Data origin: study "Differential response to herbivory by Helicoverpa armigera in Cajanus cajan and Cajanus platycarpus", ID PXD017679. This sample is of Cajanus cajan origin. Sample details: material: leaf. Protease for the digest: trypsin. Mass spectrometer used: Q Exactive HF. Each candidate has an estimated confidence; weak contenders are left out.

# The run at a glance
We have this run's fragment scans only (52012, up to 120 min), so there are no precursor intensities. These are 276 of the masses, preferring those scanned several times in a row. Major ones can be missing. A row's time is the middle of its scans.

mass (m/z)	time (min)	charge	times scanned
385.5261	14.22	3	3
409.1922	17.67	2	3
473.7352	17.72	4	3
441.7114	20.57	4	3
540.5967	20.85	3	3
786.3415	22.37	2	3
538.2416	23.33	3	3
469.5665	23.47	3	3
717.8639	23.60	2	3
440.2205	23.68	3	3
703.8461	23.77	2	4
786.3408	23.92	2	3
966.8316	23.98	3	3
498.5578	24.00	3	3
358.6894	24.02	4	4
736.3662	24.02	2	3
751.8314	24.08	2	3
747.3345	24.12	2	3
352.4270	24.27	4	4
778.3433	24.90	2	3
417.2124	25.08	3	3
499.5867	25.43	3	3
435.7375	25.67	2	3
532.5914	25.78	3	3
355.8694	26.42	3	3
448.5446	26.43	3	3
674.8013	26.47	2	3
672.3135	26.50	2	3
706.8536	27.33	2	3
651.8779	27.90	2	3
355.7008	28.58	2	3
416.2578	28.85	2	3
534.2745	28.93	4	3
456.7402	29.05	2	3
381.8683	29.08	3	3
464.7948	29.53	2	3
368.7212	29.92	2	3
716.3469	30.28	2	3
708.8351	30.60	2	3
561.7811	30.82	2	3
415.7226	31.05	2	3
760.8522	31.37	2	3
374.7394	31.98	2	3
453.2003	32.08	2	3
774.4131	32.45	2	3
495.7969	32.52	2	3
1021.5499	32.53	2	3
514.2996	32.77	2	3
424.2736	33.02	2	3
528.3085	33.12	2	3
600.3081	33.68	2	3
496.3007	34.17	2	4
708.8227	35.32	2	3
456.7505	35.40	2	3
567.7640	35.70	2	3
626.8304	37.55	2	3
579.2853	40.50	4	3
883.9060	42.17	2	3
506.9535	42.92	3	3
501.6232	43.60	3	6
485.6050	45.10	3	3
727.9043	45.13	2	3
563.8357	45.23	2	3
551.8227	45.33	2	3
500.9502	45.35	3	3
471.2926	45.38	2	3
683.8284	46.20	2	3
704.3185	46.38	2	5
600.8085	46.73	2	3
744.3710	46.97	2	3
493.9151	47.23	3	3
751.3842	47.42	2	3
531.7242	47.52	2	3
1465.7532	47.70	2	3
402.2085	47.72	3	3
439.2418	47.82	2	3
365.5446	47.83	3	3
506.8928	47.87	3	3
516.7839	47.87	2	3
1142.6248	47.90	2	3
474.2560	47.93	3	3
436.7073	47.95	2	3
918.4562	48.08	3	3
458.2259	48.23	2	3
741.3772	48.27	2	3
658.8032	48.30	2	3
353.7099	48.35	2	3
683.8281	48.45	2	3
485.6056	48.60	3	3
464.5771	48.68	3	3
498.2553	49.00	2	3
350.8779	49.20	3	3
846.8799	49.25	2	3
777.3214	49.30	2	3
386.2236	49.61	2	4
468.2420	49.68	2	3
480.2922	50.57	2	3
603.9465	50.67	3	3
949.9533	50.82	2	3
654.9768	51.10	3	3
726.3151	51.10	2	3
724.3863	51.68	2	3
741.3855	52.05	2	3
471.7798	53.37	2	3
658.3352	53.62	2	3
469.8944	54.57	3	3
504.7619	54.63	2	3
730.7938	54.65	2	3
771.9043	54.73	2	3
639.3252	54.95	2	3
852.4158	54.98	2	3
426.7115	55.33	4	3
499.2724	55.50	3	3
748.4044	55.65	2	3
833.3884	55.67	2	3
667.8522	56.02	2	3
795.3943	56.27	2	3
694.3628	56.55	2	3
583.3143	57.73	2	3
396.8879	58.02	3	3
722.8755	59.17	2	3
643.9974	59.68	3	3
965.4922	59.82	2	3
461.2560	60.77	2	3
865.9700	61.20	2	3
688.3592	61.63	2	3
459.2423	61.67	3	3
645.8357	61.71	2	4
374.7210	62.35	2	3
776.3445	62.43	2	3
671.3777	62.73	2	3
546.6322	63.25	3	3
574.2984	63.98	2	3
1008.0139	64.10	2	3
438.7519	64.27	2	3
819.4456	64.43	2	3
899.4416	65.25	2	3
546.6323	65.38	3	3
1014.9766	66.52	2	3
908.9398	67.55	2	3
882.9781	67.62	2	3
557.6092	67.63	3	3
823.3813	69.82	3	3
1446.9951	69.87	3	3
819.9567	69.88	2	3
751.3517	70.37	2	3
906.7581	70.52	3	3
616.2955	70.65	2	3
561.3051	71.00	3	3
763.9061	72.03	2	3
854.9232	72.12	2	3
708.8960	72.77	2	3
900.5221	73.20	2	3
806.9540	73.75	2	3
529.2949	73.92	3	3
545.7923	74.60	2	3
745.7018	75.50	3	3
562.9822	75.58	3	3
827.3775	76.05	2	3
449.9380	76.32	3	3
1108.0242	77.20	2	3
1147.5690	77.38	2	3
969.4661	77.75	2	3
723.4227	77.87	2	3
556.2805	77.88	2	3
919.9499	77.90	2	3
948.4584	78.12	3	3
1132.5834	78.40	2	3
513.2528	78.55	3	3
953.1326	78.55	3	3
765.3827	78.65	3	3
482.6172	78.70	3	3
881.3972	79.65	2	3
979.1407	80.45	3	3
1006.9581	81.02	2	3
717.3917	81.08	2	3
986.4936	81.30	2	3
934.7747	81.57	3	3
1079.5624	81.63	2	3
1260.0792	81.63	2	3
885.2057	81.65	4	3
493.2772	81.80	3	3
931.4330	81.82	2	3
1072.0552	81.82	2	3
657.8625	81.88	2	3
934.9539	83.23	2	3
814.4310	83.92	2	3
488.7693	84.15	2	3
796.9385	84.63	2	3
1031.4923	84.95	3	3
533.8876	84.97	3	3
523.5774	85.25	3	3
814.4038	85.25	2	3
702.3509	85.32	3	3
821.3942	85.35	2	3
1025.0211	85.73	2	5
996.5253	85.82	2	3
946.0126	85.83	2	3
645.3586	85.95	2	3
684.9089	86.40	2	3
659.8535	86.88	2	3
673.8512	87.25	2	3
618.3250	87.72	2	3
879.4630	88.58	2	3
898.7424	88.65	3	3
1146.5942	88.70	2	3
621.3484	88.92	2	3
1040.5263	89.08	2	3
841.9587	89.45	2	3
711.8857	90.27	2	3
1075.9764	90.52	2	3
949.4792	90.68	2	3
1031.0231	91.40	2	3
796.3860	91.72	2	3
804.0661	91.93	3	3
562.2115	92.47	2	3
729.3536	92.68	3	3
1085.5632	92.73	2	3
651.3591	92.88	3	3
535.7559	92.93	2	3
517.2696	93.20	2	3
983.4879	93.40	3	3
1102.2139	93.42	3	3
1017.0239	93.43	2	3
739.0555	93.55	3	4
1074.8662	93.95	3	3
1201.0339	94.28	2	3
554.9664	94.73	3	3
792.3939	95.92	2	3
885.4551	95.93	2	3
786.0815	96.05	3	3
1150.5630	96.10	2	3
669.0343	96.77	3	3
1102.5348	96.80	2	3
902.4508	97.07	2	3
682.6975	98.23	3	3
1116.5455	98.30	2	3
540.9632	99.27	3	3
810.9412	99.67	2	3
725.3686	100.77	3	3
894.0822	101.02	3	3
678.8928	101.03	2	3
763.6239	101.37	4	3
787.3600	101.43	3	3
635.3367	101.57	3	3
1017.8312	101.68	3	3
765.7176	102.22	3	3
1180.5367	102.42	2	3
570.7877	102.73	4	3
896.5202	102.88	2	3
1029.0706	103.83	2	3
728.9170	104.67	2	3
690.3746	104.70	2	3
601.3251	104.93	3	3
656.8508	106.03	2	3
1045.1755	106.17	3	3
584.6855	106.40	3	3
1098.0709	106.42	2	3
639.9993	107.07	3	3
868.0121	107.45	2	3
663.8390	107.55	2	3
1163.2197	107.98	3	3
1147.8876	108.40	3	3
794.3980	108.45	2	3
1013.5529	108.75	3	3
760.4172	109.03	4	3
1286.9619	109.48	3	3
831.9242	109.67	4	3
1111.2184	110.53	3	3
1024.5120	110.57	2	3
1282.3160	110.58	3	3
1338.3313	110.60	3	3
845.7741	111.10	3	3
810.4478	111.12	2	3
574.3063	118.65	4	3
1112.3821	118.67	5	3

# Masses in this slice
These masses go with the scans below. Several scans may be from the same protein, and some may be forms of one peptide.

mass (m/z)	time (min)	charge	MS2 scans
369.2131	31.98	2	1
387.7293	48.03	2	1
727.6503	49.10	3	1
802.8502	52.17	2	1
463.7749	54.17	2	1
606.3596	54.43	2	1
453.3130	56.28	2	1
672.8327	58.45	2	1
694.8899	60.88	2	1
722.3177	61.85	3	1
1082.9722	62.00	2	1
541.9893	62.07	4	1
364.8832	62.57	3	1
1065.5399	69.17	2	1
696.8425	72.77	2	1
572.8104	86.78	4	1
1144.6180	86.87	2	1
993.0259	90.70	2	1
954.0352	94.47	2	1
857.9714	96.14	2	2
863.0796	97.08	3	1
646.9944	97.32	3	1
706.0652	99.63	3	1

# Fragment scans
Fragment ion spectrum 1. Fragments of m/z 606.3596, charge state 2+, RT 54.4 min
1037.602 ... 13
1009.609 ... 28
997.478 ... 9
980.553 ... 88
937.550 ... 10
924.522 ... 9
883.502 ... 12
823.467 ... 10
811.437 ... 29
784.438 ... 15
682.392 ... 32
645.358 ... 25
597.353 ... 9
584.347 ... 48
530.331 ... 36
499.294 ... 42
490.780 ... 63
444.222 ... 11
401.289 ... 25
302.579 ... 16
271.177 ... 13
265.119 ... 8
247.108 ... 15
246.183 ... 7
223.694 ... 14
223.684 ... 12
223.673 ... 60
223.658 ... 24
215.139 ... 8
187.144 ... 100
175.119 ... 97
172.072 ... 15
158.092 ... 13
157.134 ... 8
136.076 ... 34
Fragment annotation:
187.144  a2
175.119  y1
980.553  y8-17
490.780  y8-17^2+
499.294  y8^2+
530.331  y4
682.392  b6
811.437  b7
1009.609  a9
645.358  y5
401.289  y3
784.438  y6-17
1037.602  b9
271.177  y2-17
158.092  y1-17
883.502  y7-17
597.353  prec-18^2+
924.522  b8
215.139  b2
Interpretation: TLPVRDEILR
ID confidence: fair
Next best: TLPVRDELLR (speculative)
Protein: alpha,alpha-trehalose-phosphate synthase (UDP-forming) (KK1_012463, A0A151TGL2)

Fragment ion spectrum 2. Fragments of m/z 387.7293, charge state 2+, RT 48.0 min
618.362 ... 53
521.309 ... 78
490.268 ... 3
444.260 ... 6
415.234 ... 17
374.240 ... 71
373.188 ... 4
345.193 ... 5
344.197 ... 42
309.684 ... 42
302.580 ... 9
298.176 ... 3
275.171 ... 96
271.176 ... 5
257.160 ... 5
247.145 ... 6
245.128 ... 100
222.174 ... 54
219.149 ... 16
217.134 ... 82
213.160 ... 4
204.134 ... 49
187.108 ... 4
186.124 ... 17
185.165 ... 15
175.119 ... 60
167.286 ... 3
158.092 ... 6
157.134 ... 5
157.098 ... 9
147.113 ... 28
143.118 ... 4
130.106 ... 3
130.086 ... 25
Fragment annotation:
245.128  int. PF
275.171  y3
217.134  int. PF-28
521.309  y5
374.240  y4
618.362  y6
204.134  y2
344.197  int. VPF
309.684  y6^2+
147.113  y1
130.086  y1-17
186.124  y2-18
415.234  int. PFVA
219.149  int. FV-28
157.098  b2
247.145  int. FV
257.160  y3-18
187.108  y2-17
Interpretation: GVPFVAGK
ID confidence: firm
Protein: beta-glucosidase (KK1_006347, A0A151U2Z4)

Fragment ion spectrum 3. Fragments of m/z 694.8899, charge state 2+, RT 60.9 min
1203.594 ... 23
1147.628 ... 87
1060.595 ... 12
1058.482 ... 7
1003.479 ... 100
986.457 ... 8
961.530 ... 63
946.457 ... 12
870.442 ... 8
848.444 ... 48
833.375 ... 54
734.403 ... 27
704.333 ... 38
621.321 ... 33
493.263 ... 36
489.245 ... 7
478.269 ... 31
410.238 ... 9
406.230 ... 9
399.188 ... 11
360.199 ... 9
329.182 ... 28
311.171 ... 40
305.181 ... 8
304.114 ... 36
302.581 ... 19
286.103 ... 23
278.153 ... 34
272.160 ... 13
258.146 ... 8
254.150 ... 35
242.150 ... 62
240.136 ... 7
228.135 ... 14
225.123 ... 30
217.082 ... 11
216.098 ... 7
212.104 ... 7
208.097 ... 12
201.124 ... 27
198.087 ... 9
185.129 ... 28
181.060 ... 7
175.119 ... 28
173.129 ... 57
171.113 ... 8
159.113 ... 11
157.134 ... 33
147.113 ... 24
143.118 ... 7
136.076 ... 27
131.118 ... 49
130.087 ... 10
Fragment annotation:
1147.628  y11
961.530  y9
242.150  b2
848.444  y8
311.171  b3-18
493.263  y5
621.321  y6
225.123  b2-17
329.182  b3
201.124  y2-17
734.403  y7
147.113  y1
228.135  int. LN
1060.595  y10
130.087  y1-17
410.238  b4-18
406.230  y4
198.087  int. QS-18
305.181  y3
216.098  int. QS
Interpretation: LQSVLNLQSTSAK
ID confidence: firm
Protein: alpha,alpha-trehalose-phosphate synthase (UDP-forming) (KK1_012463, A0A151TGL2)

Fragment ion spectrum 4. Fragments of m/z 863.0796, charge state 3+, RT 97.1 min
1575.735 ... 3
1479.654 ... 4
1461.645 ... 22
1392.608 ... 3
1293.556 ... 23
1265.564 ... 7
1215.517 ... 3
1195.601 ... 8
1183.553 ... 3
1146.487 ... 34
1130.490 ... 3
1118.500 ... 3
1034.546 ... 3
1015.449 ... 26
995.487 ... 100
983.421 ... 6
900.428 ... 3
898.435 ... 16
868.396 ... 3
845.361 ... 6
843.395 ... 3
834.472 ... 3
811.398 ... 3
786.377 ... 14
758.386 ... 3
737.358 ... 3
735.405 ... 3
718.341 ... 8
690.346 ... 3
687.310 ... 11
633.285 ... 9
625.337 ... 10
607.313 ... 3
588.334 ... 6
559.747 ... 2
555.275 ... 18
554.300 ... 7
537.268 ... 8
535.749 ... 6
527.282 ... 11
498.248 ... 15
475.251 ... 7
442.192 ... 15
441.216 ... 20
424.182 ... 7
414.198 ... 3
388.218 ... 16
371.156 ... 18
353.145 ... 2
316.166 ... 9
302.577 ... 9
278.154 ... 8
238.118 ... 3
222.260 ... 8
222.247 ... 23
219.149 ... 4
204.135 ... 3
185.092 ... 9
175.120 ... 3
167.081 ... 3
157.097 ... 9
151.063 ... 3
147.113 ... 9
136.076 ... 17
Fragment annotation:
995.487  y9
1146.487  b11
1015.449  b10
1293.556  b12
1461.645  b14-18
441.216  y3
371.156  int. PSAD
555.275  int. PSADAI
136.076  immonium Y
898.435  y8
442.192  int. PSADA
498.248  y9^2+
786.377  b7
687.310  b6
625.337  y5
157.097  int. VG
147.113  y1
185.092  int. PS
278.154  y2
1195.601  y11
537.268  y4-17
554.300  y4
1265.564  a12
1479.654  b14
758.386  a7
811.398  y7
1118.500  a11
843.395  b8
900.428  b9
167.081  int. PS-18
Interpretation: YDGITHVGGDMFVSIPSADAIYMK
ID confidence: firm
Protein: 3'-hydroxy-N-methyl-(S)-coclaurine 4'-O-methyltransferase (KK1_031452, A0A151RWF1)
Likely interfering peptide: TM(+15.99)DSTSLTSEKLELAEVFLSPSGK, charge 3, m/z 862.77; its peaks: y2 204.135, y4 388.218, y5 475.251, y6 588.334, y7 735.405, y8 834.472, y10 1034.546

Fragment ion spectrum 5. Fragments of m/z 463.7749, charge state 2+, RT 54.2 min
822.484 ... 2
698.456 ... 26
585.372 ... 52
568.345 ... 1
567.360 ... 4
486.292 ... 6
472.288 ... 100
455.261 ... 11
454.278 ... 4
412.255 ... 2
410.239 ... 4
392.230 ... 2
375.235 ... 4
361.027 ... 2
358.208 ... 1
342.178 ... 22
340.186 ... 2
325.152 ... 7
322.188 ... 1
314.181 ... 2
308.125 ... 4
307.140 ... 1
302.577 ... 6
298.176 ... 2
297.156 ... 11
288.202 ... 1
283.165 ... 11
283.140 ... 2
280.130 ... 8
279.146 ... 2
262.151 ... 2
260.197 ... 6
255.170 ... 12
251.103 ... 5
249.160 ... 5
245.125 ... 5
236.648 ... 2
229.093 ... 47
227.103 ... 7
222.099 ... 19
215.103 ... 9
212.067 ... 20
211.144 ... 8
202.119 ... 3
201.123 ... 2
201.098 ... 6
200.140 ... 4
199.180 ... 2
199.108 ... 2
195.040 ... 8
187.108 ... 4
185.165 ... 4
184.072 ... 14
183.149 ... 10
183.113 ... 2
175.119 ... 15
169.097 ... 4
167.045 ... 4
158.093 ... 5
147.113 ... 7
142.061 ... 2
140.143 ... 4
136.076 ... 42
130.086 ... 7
Fragment annotation:
472.288  y4
585.372  y5
229.093  b2
698.456  y6
342.178  b3
212.067  b2-17
175.119  y1
455.261  b4
183.149  int. IP-28
211.144  int. IP
325.152  b3-17
201.098  a2
158.093  y1-17
245.125  y2-17
454.278  y4-18
375.235  y3
567.360  y5-18
262.151  y2
201.123  int. IS
314.181  a3
298.176  int. PIS
236.648  y4^2+
183.113  int. IS-18
358.208  y3-17
568.345  y5-17
Interpretation: NNIIPISR
ID confidence: firm
Protein: beta-glucosidase (KK1_006347, A0A151U2Z4)

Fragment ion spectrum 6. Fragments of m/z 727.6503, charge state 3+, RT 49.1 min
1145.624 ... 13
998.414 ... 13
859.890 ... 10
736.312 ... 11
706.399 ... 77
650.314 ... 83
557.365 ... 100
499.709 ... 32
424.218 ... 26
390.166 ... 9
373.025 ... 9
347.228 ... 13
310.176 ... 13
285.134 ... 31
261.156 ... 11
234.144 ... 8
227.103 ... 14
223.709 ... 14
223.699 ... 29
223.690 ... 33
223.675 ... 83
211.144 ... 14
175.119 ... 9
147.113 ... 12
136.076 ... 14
Fragment annotation:
650.314  y5
499.709  b8^2+
285.134  b2
424.218  y3
136.076  immonium Y
998.414  b8
147.113  y1
261.156  y2
736.312  b6
390.166  int. PEY
Interpretation: FHGHEQFDM(+15.99)TGLDPEYNK
ID confidence: good
Protein: 3'-hydroxy-N-methyl-(S)-coclaurine 4'-O-methyltransferase (KK1_031452, A0A151RWF1)

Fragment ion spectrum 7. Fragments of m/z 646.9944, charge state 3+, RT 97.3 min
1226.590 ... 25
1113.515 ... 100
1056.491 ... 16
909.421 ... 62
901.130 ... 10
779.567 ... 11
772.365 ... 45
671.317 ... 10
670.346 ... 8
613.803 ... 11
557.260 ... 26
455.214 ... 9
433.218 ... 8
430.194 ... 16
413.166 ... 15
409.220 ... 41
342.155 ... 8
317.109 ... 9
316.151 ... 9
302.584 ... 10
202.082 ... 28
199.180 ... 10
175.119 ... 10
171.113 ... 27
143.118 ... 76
Fragment annotation:
1113.515  y9
143.118  a2
909.421  y7
772.365  y6
409.220  y3
202.082  int. NS
171.113  b2
557.260  y9^2+
1226.590  y10
430.194  int. LNSD
1056.491  y8
613.803  y10^2+
671.317  y5
175.119  y1
455.214  y7^2+
316.151  int. SDL
317.109  int. NSD
670.346  y11^2+
342.155  int. GFH
Interpretation: GLLNSDLIGFHTFDYAR
ID confidence: firm
Protein: alpha,alpha-trehalose-phosphate synthase (UDP-forming) (KK1_012463, A0A151TGL2)

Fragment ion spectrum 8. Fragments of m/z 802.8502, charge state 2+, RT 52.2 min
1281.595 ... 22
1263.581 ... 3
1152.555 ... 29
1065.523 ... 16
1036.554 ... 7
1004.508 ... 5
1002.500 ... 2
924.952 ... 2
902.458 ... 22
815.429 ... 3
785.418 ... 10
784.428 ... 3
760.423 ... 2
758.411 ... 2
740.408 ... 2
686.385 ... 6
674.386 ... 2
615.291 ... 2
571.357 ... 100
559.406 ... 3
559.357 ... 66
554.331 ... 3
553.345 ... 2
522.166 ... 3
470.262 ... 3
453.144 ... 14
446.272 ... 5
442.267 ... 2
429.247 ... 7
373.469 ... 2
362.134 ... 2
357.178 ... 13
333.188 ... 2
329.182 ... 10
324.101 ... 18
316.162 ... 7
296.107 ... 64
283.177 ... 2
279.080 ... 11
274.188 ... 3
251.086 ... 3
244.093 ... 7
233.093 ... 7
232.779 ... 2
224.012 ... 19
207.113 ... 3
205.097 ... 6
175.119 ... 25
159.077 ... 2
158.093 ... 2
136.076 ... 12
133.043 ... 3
Fragment annotation:
571.357  y5
296.107  a2
1152.555  y10
175.119  y1
1281.595  y11
902.458  y8
324.101  b2
1065.523  y9
453.144  b3
136.076  immonium Y
686.385  y6
522.166  b4-18
133.043  a1
815.429  y7
1263.581  y11-18
274.188  y2
554.331  y5-17
158.093  y1-17
553.345  y5-18
Interpretation: C(+57.02)YESYSEDPSIVR
ID confidence: firm
Protein: beta-glucosidase (KK1_006347, A0A151U2Z4)

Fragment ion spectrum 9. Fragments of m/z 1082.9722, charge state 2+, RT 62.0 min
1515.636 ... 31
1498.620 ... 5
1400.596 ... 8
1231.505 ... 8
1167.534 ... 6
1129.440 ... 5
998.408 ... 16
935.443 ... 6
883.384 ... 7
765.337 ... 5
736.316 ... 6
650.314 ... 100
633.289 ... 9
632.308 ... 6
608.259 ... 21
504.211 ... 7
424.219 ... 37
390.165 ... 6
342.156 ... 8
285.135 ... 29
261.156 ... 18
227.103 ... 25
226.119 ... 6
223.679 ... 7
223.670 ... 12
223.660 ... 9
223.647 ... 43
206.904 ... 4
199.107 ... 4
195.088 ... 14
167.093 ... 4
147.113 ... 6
Against scan 6, this peptide measures about 16.00 Da lighter. Recurring here: that scan's b2, b6, b8, y1, y2, y3 and y5.
Fragment annotation:
650.314  y5
424.219  y3
1515.636  b13
285.135  b2
227.103  int. PE
608.259  b5
261.156  y2
998.408  b8
195.088  int. HG
633.289  y5-17
1400.596  b12
342.156  b3
883.384  b7
504.211  int. PEYN
147.113  y1
736.316  b6
1167.534  y10
935.443  y8
632.308  y5-18
390.165  int. PEY
765.337  y6
199.107  int. PE-28
167.093  int. HG-28
Interpretation: FHGHEQFDMTGLDPEYNK
ID confidence: firm
Protein: 3'-hydroxy-N-methyl-(S)-coclaurine 4'-O-methyltransferase (KK1_031452, A0A151RWF1)

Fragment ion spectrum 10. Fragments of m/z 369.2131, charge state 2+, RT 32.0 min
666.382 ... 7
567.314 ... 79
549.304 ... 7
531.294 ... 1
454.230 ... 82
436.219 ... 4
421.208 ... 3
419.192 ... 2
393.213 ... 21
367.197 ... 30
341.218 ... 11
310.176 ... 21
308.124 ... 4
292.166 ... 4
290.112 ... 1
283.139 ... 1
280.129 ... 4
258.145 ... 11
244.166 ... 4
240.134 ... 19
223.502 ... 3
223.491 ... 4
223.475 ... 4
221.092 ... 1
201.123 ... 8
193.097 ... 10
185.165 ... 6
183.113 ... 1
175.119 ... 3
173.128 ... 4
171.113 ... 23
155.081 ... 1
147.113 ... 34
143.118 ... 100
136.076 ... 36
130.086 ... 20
Fragment annotation:
143.118  a2
454.230  y4
567.314  y5
136.076  immonium Y
147.113  y1
367.197  y3
171.113  b2
310.176  y2
130.086  y1-17
240.134  int. ISG-18
258.145  int. ISG
193.097  int. GY-28
201.123  int. IS
666.382  y6
549.304  y5-18
292.166  y2-18
173.128  int. IS-28
308.124  int. SGY
436.219  y4-18
421.208  int. ISGY
183.113  int. IS-18
290.112  int. SGY-18
221.092  int. GY
Interpretation: AVISGYK
ID confidence: firm
Protein: 3'-hydroxy-N-methyl-(S)-coclaurine 4'-O-methyltransferase (KK1_031452, A0A151RWF1)

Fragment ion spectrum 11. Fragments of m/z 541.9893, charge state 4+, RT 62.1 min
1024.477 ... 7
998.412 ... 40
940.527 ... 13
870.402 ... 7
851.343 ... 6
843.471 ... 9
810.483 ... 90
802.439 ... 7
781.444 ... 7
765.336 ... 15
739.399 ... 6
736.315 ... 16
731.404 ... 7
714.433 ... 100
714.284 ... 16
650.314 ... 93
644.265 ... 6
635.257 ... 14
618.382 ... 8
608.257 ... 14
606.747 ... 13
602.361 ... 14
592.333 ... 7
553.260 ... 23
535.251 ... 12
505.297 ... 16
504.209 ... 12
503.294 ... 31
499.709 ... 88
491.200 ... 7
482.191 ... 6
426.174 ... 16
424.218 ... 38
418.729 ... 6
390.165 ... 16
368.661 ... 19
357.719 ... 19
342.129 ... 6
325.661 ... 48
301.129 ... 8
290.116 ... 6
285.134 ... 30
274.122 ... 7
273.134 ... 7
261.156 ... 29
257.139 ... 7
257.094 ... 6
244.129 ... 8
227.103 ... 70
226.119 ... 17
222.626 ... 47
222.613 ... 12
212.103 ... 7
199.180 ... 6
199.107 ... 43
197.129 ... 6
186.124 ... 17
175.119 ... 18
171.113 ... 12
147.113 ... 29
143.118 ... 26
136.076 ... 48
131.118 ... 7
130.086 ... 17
The same neutral mass as scan 9, in a different charge state and at about the same time. Recurring here: that scan's b5, b6, b8, y1, y2, y3, y5 and y6.
Fragment annotation:
650.314  y5
499.709  b8^2+
227.103  int. PE
325.661  y5^2+
136.076  immonium Y
199.107  int. PE-28
998.412  b8
424.218  y3
285.134  b2
261.156  y2
147.113  y1
143.118  int. GL-28
553.260  y4
368.661  b6^2+
130.086  y1-17
390.165  int. PEY
736.315  b6
765.336  y6
635.257  b11-18^2+
608.257  b5
606.747  b10-18^2+
171.113  int. GL
535.251  y4-18
504.209  int. PEYN
244.129  y2-17
491.200  b8-17^2+
257.139  a2
342.129  int. DPE
644.265  b11^2+
290.116  int. MTG
Interpretation: FHGHEQFDMTGLDPEYNK
ID confidence: firm
Protein: 3'-hydroxy-N-methyl-(S)-coclaurine 4'-O-methyltransferase (KK1_031452, A0A151RWF1)

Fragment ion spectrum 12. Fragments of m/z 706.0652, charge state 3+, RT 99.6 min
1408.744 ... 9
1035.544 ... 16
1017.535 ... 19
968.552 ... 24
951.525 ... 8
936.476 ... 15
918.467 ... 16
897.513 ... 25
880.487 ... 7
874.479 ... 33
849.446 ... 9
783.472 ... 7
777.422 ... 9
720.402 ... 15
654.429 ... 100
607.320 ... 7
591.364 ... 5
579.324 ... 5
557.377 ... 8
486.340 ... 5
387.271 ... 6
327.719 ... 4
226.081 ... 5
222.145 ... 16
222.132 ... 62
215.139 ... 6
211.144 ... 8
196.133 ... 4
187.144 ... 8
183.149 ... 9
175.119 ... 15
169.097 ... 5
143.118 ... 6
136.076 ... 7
Fragment annotation:
654.429  y6
897.513  y8
968.552  y9
1017.535  b9-18
1035.544  b9
918.467  b8-18
720.402  b6
936.476  b8
175.119  y1
849.446  b7
951.525  y9-17
557.377  y5
880.487  y8-17
607.320  b5
783.472  y7
387.271  y3
215.139  a2
486.340  y4
579.324  a5
169.097  int. PA
327.719  y6^2+
Interpretation: ELLNHLESVLANEPAVVIR
ID confidence: firm
Protein: alpha,alpha-trehalose-phosphate synthase (UDP-forming) (KK1_012463, A0A151TGL2)

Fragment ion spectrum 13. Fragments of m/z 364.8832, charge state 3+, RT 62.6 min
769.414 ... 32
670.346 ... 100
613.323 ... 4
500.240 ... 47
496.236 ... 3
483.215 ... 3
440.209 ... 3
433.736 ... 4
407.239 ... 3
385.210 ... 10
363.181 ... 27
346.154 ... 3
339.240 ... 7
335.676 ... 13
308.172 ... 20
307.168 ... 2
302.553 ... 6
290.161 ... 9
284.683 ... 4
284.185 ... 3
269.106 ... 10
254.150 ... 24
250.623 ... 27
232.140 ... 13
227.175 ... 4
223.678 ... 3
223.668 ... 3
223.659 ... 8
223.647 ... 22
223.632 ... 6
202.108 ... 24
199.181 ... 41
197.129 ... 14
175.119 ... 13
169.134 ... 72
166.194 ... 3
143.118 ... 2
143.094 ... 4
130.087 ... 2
Fragment annotation:
670.346  y6
169.134  int. PV-28
500.240  y4
199.181  a2
769.414  y7
363.181  y3
250.623  y4^2+
254.150  int. PVG
308.172  int. GIH
197.129  int. PV
232.140  y2
335.676  y6^2+
175.119  y1
269.106  int. HM
385.210  y7^2+
613.323  y5
433.736  y8^2+
227.175  b2
483.215  y4-17
346.154  y3-17
407.239  int. VGIH
307.168  y5^2+
Interpretation: ILPVGIHMGR
ID confidence: firm
Protein: alpha,alpha-trehalose-phosphate synthase (UDP-forming) (KK1_012463, A0A151TGL2)

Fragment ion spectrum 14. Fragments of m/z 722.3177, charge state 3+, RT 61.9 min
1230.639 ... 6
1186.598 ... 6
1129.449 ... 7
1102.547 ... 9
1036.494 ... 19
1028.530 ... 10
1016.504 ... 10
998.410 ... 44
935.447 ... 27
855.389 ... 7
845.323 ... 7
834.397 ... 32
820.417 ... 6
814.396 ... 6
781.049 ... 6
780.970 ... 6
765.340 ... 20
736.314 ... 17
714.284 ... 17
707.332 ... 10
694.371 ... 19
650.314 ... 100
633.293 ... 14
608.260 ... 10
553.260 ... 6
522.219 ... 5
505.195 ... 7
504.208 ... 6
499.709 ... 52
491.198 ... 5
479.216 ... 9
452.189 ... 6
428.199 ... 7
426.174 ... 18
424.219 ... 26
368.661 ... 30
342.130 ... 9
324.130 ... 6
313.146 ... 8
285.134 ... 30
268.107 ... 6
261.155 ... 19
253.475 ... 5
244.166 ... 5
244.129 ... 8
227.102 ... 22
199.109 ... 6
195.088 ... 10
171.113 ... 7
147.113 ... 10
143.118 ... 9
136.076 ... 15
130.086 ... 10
The same neutral mass as scan 9, at another charge and at about the same time. Recurring here: scan 9's b6, b8, y1, y2, y3, y5, y6 and y8.
Fragment annotation:
650.314  y5
499.709  b8^2+
998.410  b8
285.134  b2
368.661  b6^2+
935.447  y8
424.219  y3
227.102  int. PE
765.340  y6
1036.494  y9
261.155  y2
736.314  b6
136.076  immonium Y
633.293  y5-17
147.113  y1
608.260  b5
130.086  y1-17
195.088  int. HG
143.118  int. GL-28
342.130  int. DPE
479.216  b4
244.129  y2-17
1129.449  b9
505.195  int. DPEY
171.113  int. GL
324.130  int. GHE
504.208  int. PEYN
452.189  int. GHEQ
553.260  y4
199.109  int. PE-28
491.198  b8-17^2+
Interpretation: FHGHEQFDMTGLDPEYNK
ID confidence: firm
Protein: 3'-hydroxy-N-methyl-(S)-coclaurine 4'-O-methyltransferase (KK1_031452, A0A151RWF1)

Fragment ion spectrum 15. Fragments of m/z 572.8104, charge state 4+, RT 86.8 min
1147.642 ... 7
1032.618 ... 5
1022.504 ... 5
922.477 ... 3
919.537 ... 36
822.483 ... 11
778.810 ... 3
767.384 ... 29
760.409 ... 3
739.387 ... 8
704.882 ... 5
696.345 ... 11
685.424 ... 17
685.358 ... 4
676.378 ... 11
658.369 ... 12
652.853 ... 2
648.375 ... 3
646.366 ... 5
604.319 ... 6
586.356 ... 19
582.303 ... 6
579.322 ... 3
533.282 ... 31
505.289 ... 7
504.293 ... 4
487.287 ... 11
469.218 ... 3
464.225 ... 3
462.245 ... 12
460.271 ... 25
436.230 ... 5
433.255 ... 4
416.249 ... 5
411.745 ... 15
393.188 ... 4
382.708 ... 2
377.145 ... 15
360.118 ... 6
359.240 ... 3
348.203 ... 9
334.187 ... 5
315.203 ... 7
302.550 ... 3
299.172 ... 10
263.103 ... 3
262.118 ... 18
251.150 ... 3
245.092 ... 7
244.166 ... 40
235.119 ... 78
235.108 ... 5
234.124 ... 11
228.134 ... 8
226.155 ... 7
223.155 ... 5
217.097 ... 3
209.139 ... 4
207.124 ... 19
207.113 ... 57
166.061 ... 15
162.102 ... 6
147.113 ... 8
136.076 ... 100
Fragment annotation:
136.076  immonium Y
235.119  int. PH
207.113  a2
244.166  y2
919.537  y9
533.282  int. PHINA
767.384  b7
460.271  y9^2+
586.356  y6
207.124  int. PH-28
262.118  int. NF
685.424  y7
377.145  int. NFD
411.745  y8^2+
462.245  int. PHIN
234.124  int. NF-28
487.287  y5
696.345  b6
822.483  y8
299.172  int. INA
348.203  int. PHI
739.387  a7
147.113  y1
228.134  int. IN
226.155  y2-18
1147.642  y11
315.203  y3
582.303  b5
704.882  y13^2+
646.366  int. PHINAI
235.108  b2
436.230  int. HINA
416.249  y4
1032.618  y10
223.155  int. HI-28
334.187  int. PHV
504.293  int. PHVVA
433.255  int. PHVV
469.218  b4
263.103  int. FD
217.097  b2-18
251.150  int. HI
Interpretation: AYPHINAINFDLPHVVATAPK
ID confidence: firm
Protein: 3'-hydroxy-N-methyl-(S)-coclaurine 4'-O-methyltransferase (KK1_031452, A0A151RWF1)

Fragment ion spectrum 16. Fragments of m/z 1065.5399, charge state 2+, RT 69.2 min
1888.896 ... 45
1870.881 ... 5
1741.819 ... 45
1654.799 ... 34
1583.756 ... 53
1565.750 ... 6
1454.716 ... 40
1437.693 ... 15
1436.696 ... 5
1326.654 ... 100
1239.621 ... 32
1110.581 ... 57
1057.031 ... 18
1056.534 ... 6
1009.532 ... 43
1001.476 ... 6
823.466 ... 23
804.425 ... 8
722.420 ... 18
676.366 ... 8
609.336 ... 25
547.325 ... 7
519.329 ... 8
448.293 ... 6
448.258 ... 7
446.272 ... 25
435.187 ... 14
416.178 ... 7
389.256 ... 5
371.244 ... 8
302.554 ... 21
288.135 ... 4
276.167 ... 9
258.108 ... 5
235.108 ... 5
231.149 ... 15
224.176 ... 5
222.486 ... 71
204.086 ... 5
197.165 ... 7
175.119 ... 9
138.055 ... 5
Fragment annotation:
1326.654  y12
1110.581  y10
1583.756  y14
1741.819  b16
1888.896  y17
1009.532  y9
1454.716  y13
1654.799  y15
1239.621  y11
446.272  y4
609.336  y5
823.466  y7
1057.031  prec-17^2+
722.420  y6
1437.693  y13-17
435.187  int. FSAE
276.167  y2
175.119  y1
371.244  b3-18
804.425  b7
676.366  b6
519.329  a5
547.325  b5
416.178  int. SAEQ
1565.750  y14-18
1056.534  prec-18^2+
1870.881  y17-18
235.108  int. FS
1436.696  y13-18
389.256  b3
224.176  b2-18
258.108  int. EQ
Interpretation: KIFSAEQSETGETLYGLTR
ID confidence: firm
Protein: 3'-hydroxy-N-methyl-(S)-coclaurine 4'-O-methyltransferase (KK1_031452, A0A151RWF1)

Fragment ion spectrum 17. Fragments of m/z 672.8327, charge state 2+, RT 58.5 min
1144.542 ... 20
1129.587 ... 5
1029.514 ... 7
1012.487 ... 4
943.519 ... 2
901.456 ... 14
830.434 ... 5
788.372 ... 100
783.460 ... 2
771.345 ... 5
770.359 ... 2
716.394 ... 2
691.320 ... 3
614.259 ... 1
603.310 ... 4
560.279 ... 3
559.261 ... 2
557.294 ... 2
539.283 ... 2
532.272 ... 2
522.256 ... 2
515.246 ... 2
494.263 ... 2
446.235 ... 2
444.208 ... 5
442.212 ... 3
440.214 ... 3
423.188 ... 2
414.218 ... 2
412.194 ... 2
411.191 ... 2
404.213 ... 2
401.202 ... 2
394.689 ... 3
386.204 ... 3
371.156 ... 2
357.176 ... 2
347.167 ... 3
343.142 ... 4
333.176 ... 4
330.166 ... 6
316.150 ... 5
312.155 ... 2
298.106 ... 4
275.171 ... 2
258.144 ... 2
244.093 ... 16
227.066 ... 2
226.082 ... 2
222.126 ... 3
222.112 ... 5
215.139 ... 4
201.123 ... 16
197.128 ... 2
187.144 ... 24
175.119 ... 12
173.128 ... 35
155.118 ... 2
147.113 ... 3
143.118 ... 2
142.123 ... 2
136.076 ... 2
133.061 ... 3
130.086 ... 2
Fragment annotation:
788.372  y7
173.128  a2
1144.542  y10
201.123  b2
244.093  int. DQ
901.456  y8
175.119  y1
1029.514  y9
316.150  b3
444.208  b4
771.345  y7-17
1012.487  y9-17
343.142  int. PMN
691.320  y6
560.279  y5
347.167  y3
394.689  y7^2+
442.212  int. PMNV
770.359  y7-18
357.176  int. DQL
557.294  b5
539.283  b5-18
446.235  y4
614.259  int. PMNVGD
Interpretation: TVDQLPMNVGDR
ID confidence: firm
Protein: beta-glucosidase (KK1_006347, A0A151U2Z4)

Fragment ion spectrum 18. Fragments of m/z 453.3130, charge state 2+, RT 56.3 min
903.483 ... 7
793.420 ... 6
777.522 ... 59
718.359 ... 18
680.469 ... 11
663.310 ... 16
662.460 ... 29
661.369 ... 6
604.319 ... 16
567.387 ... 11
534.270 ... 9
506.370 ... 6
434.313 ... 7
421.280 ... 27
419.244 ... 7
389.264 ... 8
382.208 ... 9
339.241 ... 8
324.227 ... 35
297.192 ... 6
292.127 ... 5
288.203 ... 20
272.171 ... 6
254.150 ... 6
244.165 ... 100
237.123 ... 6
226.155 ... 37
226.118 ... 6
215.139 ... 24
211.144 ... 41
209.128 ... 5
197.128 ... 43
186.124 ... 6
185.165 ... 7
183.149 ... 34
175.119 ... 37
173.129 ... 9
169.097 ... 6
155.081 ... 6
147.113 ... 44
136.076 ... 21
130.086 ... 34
Fragment annotation:
244.165  y2
777.522  y7
147.113  y1
211.144  int. PL
226.155  b2
324.227  int. PLL
130.086  y1-17
183.149  int. PL-28
662.460  b6
421.280  int. PLLP
680.469  y6
567.387  y5
339.241  b3
389.264  y7^2+
434.313  b4-18
209.128  b2-17
Interpretation: KPLLPLPK
ID confidence: firm
Protein: beta-glucosidase (KK1_006347, A0A151U2Z4)

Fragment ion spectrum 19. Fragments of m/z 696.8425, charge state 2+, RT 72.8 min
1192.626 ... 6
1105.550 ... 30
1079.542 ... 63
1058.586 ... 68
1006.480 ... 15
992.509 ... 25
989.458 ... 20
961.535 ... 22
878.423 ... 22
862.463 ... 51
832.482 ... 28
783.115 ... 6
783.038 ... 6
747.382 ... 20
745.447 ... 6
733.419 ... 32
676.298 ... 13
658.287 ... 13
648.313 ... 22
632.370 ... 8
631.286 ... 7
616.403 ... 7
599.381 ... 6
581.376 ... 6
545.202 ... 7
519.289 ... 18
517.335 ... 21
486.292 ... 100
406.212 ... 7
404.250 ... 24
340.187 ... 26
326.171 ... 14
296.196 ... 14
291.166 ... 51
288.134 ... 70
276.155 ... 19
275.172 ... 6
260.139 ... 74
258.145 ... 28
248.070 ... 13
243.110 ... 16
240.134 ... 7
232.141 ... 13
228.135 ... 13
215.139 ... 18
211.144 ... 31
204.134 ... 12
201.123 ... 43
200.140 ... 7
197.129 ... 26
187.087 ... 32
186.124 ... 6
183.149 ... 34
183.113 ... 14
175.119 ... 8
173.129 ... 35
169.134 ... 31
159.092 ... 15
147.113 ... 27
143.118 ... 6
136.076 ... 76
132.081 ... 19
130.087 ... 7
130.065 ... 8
Fragment annotation:
260.139  a2
288.134  b2
1105.550  y9
258.145  y2-17
147.113  y1
648.313  y5
878.423  y7
989.458  y8-17
747.382  y6
159.092  immonium W
1006.480  y8
631.286  y5-17
406.212  y3
130.087  y1-17
275.172  y2
Interpretation: TWVQMVNQMQK
ID confidence: firm
Protein: beta-glucosidase (KK1_006347, A0A151U2Z4)
Likely interfering peptide: GLYPVETISTVGR, charge 2, m/z 696.38; its peaks: y1 175.119, y2 232.141, y5 519.289, y6 632.370, y7 733.419, y8 862.463, y9 961.535, y10 1058.586

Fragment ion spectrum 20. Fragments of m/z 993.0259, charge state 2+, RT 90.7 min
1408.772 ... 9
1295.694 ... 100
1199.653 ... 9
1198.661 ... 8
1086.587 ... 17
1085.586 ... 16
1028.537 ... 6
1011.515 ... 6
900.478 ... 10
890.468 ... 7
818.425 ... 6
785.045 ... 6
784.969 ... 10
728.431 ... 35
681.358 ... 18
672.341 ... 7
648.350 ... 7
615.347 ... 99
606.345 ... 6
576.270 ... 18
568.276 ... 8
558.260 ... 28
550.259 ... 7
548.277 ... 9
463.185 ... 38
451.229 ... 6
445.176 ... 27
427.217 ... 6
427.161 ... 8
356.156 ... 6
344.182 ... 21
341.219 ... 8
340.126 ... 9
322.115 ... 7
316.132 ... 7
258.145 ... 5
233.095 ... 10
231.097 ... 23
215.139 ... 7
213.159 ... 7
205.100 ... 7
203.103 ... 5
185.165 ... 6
Fragment annotation:
1295.694  y13
615.347  y6
463.185  b4
728.431  y7
558.260  b5-18
445.176  b4-18
231.097  int. TE
344.182  int. TEI
576.270  b5
900.478  y9
233.095  b2
1408.772  y14
548.277  a5
568.276  int. PGLQGD
316.132  b3-18
205.100  a2
648.350  y13^2+
1028.537  y10
1011.515  y10-17
356.156  int. PGNS
203.103  int. TE-28
Interpretation: TMTEIIPGLQGDIPGNSIK at M+1
ID confidence: firm
Protein: beta-glucosidase (KK1_006347, A0A151U2Z4)

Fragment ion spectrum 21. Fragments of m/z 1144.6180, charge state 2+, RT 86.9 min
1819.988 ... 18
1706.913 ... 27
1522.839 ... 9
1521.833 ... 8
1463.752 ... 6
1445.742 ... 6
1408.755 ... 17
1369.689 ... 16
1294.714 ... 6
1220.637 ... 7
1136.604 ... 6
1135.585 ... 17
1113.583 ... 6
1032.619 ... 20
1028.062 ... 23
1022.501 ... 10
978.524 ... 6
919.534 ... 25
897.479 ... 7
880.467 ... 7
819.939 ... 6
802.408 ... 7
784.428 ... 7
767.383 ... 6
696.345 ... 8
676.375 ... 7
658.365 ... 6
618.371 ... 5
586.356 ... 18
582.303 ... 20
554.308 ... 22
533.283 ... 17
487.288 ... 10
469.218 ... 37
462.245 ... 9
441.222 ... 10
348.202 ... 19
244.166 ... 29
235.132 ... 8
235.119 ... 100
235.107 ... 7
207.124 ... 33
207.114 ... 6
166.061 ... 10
The same neutral mass as scan 15, in a different charge state and at about the same time. Shared peaks include that scan's b5, b6, b7, y2, y5, y6, y9 and y10.
Fragment annotation:
235.119  int. PH
469.218  b4
207.124  int. PH-28
244.166  y2
1706.913  y16
919.534  y9
554.308  a5
1032.619  y10
582.303  b5
348.202  int. PHI
586.356  y6
533.283  int. PHINA
1408.755  y13
1369.689  b12
487.288  y5
441.222  a4
462.245  int. PHIN
1522.839  y14 isotope
1521.833  y14
696.345  b6
802.408  b14^2+
880.467  b8
235.107  b2
767.383  b7
1294.714  y12
207.114  a2
Interpretation: AYPHINAINFDLPHVVATAPK
ID confidence: firm
Protein: 3'-hydroxy-N-methyl-(S)-coclaurine 4'-O-methyltransferase (KK1_031452, A0A151RWF1)

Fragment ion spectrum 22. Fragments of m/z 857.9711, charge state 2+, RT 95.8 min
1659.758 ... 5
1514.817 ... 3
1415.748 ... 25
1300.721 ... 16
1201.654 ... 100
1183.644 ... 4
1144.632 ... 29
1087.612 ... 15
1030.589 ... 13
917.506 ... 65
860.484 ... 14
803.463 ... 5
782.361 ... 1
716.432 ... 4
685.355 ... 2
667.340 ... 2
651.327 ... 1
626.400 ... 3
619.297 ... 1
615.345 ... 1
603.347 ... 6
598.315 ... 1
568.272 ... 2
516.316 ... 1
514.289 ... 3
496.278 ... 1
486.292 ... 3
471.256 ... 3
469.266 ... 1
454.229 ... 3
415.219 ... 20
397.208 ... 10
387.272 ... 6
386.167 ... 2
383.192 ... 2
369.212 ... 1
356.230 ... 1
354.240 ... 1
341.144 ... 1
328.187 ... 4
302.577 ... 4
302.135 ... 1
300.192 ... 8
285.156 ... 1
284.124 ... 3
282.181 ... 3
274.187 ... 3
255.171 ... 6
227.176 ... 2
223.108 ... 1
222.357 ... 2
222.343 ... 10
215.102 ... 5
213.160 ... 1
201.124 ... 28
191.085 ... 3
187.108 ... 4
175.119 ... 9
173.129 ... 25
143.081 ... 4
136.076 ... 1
Fragment annotation:
1201.654  y13
917.506  y9
1144.632  y12
201.124  b2
173.129  a2
1415.748  y15
415.219  b4
1300.721  y14
1087.612  y11
860.484  y8
1030.589  y10
397.208  b4-18
175.119  y1
300.192  b3
603.347  y5
387.272  y3
215.102  int. VD
803.463  y7
1183.644  y13-18
716.432  y6
187.108  int. VD-28
328.187  int. LVD
514.289  b5
486.292  a5
274.187  y2
1514.817  y16
282.181  b3-18
667.340  b8-18
685.355  b8
285.156  int. GGGI
516.316  y4
496.278  b5-18
213.160  int. LV
Interpretation: SLVDVGGGIGGSLSEIVR
ID confidence: firm
Protein: 3'-hydroxy-N-methyl-(S)-coclaurine 4'-O-methyltransferase (KK1_031452, A0A151RWF1)

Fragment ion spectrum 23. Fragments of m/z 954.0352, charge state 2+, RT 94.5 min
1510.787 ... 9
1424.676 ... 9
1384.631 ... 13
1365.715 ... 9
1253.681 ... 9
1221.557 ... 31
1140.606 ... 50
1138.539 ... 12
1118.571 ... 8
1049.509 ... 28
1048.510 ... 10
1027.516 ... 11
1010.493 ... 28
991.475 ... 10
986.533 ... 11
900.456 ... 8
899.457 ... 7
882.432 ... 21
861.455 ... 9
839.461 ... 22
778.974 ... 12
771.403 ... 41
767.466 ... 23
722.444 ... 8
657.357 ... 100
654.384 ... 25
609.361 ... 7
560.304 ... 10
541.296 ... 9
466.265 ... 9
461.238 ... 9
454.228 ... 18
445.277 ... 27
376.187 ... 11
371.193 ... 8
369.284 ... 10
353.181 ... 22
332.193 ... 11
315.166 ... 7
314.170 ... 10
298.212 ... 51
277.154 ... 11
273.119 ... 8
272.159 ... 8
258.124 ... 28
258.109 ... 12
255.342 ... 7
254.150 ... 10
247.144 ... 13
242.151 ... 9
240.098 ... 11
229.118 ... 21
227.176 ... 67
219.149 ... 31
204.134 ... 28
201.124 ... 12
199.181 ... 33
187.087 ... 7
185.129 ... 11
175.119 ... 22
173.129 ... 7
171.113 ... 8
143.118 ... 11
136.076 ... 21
Fragment annotation:
657.357  y6
227.176  b2
298.212  b3
1140.606  y10
771.403  y7
199.181  a2
1010.493  y9-17
204.134  y2
445.277  y4
654.384  b6
767.466  b7
353.181  int. EQL-18
229.118  int. VE
882.432  y8-17
454.228  int. PDLQ
258.109  int. EQ
201.124  int. VE-28
1027.516  y9
240.098  int. EQ-18
185.129  int. LA
143.118  int. AV-28
332.193  y3
560.304  y5
1253.681  y11
1510.787  y13
242.151  int. QL
171.113  int. AV
900.456  y8 isotope
371.193  int. EQL
315.166  y3-17
899.457  y8
Interpretation: LLAVEQLLQQNPDLQGK
ID confidence: firm
Protein: alpha,alpha-trehalose-phosphate synthase (UDP-forming) (KK1_012463, A0A151TGL2)

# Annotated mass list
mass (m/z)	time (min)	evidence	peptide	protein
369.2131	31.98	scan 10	AVISGYK	3'-hydroxy-N-methyl-(S)-coclaurine 4'-O-methyltransferase (A0A151RWF1)
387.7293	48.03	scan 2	GVPFVAGK	beta-glucosidase (A0A151U2Z4)
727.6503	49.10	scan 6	FHGHEQFDM(+15.99)TGLDPEYNK	3'-hydroxy-N-methyl-(S)-coclaurine 4'-O-methyltransferase (A0A151RWF1)
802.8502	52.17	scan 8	C(+57.02)YESYSEDPSIVR	beta-glucosidase (A0A151U2Z4)
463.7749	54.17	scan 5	NNIIPISR	beta-glucosidase (A0A151U2Z4)
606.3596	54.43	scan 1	TLPVRDEILR (I or L uncertain)	alpha,alpha-trehalose-phosphate synthase (UDP-forming) (A0A151TGL2)
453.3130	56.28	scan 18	KPLLPLPK	beta-glucosidase (A0A151U2Z4)
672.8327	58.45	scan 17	TVDQLPMNVGDR	beta-glucosidase (A0A151U2Z4)
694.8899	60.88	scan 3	LQSVLNLQSTSAK	alpha,alpha-trehalose-phosphate synthase (UDP-forming) (A0A151TGL2)
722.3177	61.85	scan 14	FHGHEQFDMTGLDPEYNK	3'-hydroxy-N-methyl-(S)-coclaurine 4'-O-methyltransferase (A0A151RWF1)
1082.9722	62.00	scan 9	FHGHEQFDMTGLDPEYNK	3'-hydroxy-N-methyl-(S)-coclaurine 4'-O-methyltransferase (A0A151RWF1)
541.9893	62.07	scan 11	FHGHEQFDMTGLDPEYNK	3'-hydroxy-N-methyl-(S)-coclaurine 4'-O-methyltransferase (A0A151RWF1)
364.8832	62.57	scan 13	ILPVGIHMGR	alpha,alpha-trehalose-phosphate synthase (UDP-forming) (A0A151TGL2)
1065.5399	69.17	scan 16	KIFSAEQSETGETLYGLTR	3'-hydroxy-N-methyl-(S)-coclaurine 4'-O-methyltransferase (A0A151RWF1)
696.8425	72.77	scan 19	TWVQMVNQMQK	beta-glucosidase (A0A151U2Z4)
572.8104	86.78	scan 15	AYPHINAINFDLPHVVATAPK	3'-hydroxy-N-methyl-(S)-coclaurine 4'-O-methyltransferase (A0A151RWF1)
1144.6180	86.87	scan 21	AYPHINAINFDLPHVVATAPK	3'-hydroxy-N-methyl-(S)-coclaurine 4'-O-methyltransferase (A0A151RWF1)
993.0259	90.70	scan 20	TMTEIIPGLQGDIPGNSIK at M+1	beta-glucosidase (A0A151U2Z4)
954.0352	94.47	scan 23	LLAVEQLLQQNPDLQGK	alpha,alpha-trehalose-phosphate synthase (UDP-forming) (A0A151TGL2)
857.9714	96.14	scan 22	SLVDVGGGIGGSLSEIVR	3'-hydroxy-N-methyl-(S)-coclaurine 4'-O-methyltransferase (A0A151RWF1)
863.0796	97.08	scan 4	YDGITHVGGDMFVSIPSADAIYMK	3'-hydroxy-N-methyl-(S)-coclaurine 4'-O-methyltransferase (A0A151RWF1)
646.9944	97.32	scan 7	GLLNSDLIGFHTFDYAR	alpha,alpha-trehalose-phosphate synthase (UDP-forming) (A0A151TGL2)
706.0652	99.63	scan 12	ELLNHLESVLANEPAVVIR	alpha,alpha-trehalose-phosphate synthase (UDP-forming) (A0A151TGL2)

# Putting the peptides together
- Scans 1, 3, 7, 12, 13 and 23: 6 peptides of alpha,alpha-trehalose-phosphate synthase (UDP-forming) (KK1_012463, A0A151TGL2). These scans cover residues 240-266, 300-322, 352-368 and 725-743 of its 860 residues.
- Scans 2, 5, 8, 17, 18, 19 and 20: 7 peptides of beta-glucosidase (KK1_006347, A0A151U2Z4). These scans cover residues 92-102, 207-246, 382-389, 448-455 and 622-633 of its 652 residues.
- Scans 4, 6, 9, 10, 11, 14, 15, 16, 21 and 22: 6 peptides of 3'-hydroxy-N-methyl-(S)-coclaurine 4'-O-methyltransferase (KK1_031452, A0A151RWF1). These scans cover residues 60-78, 127-144, 160-166 and 174-236 of its 335 residues.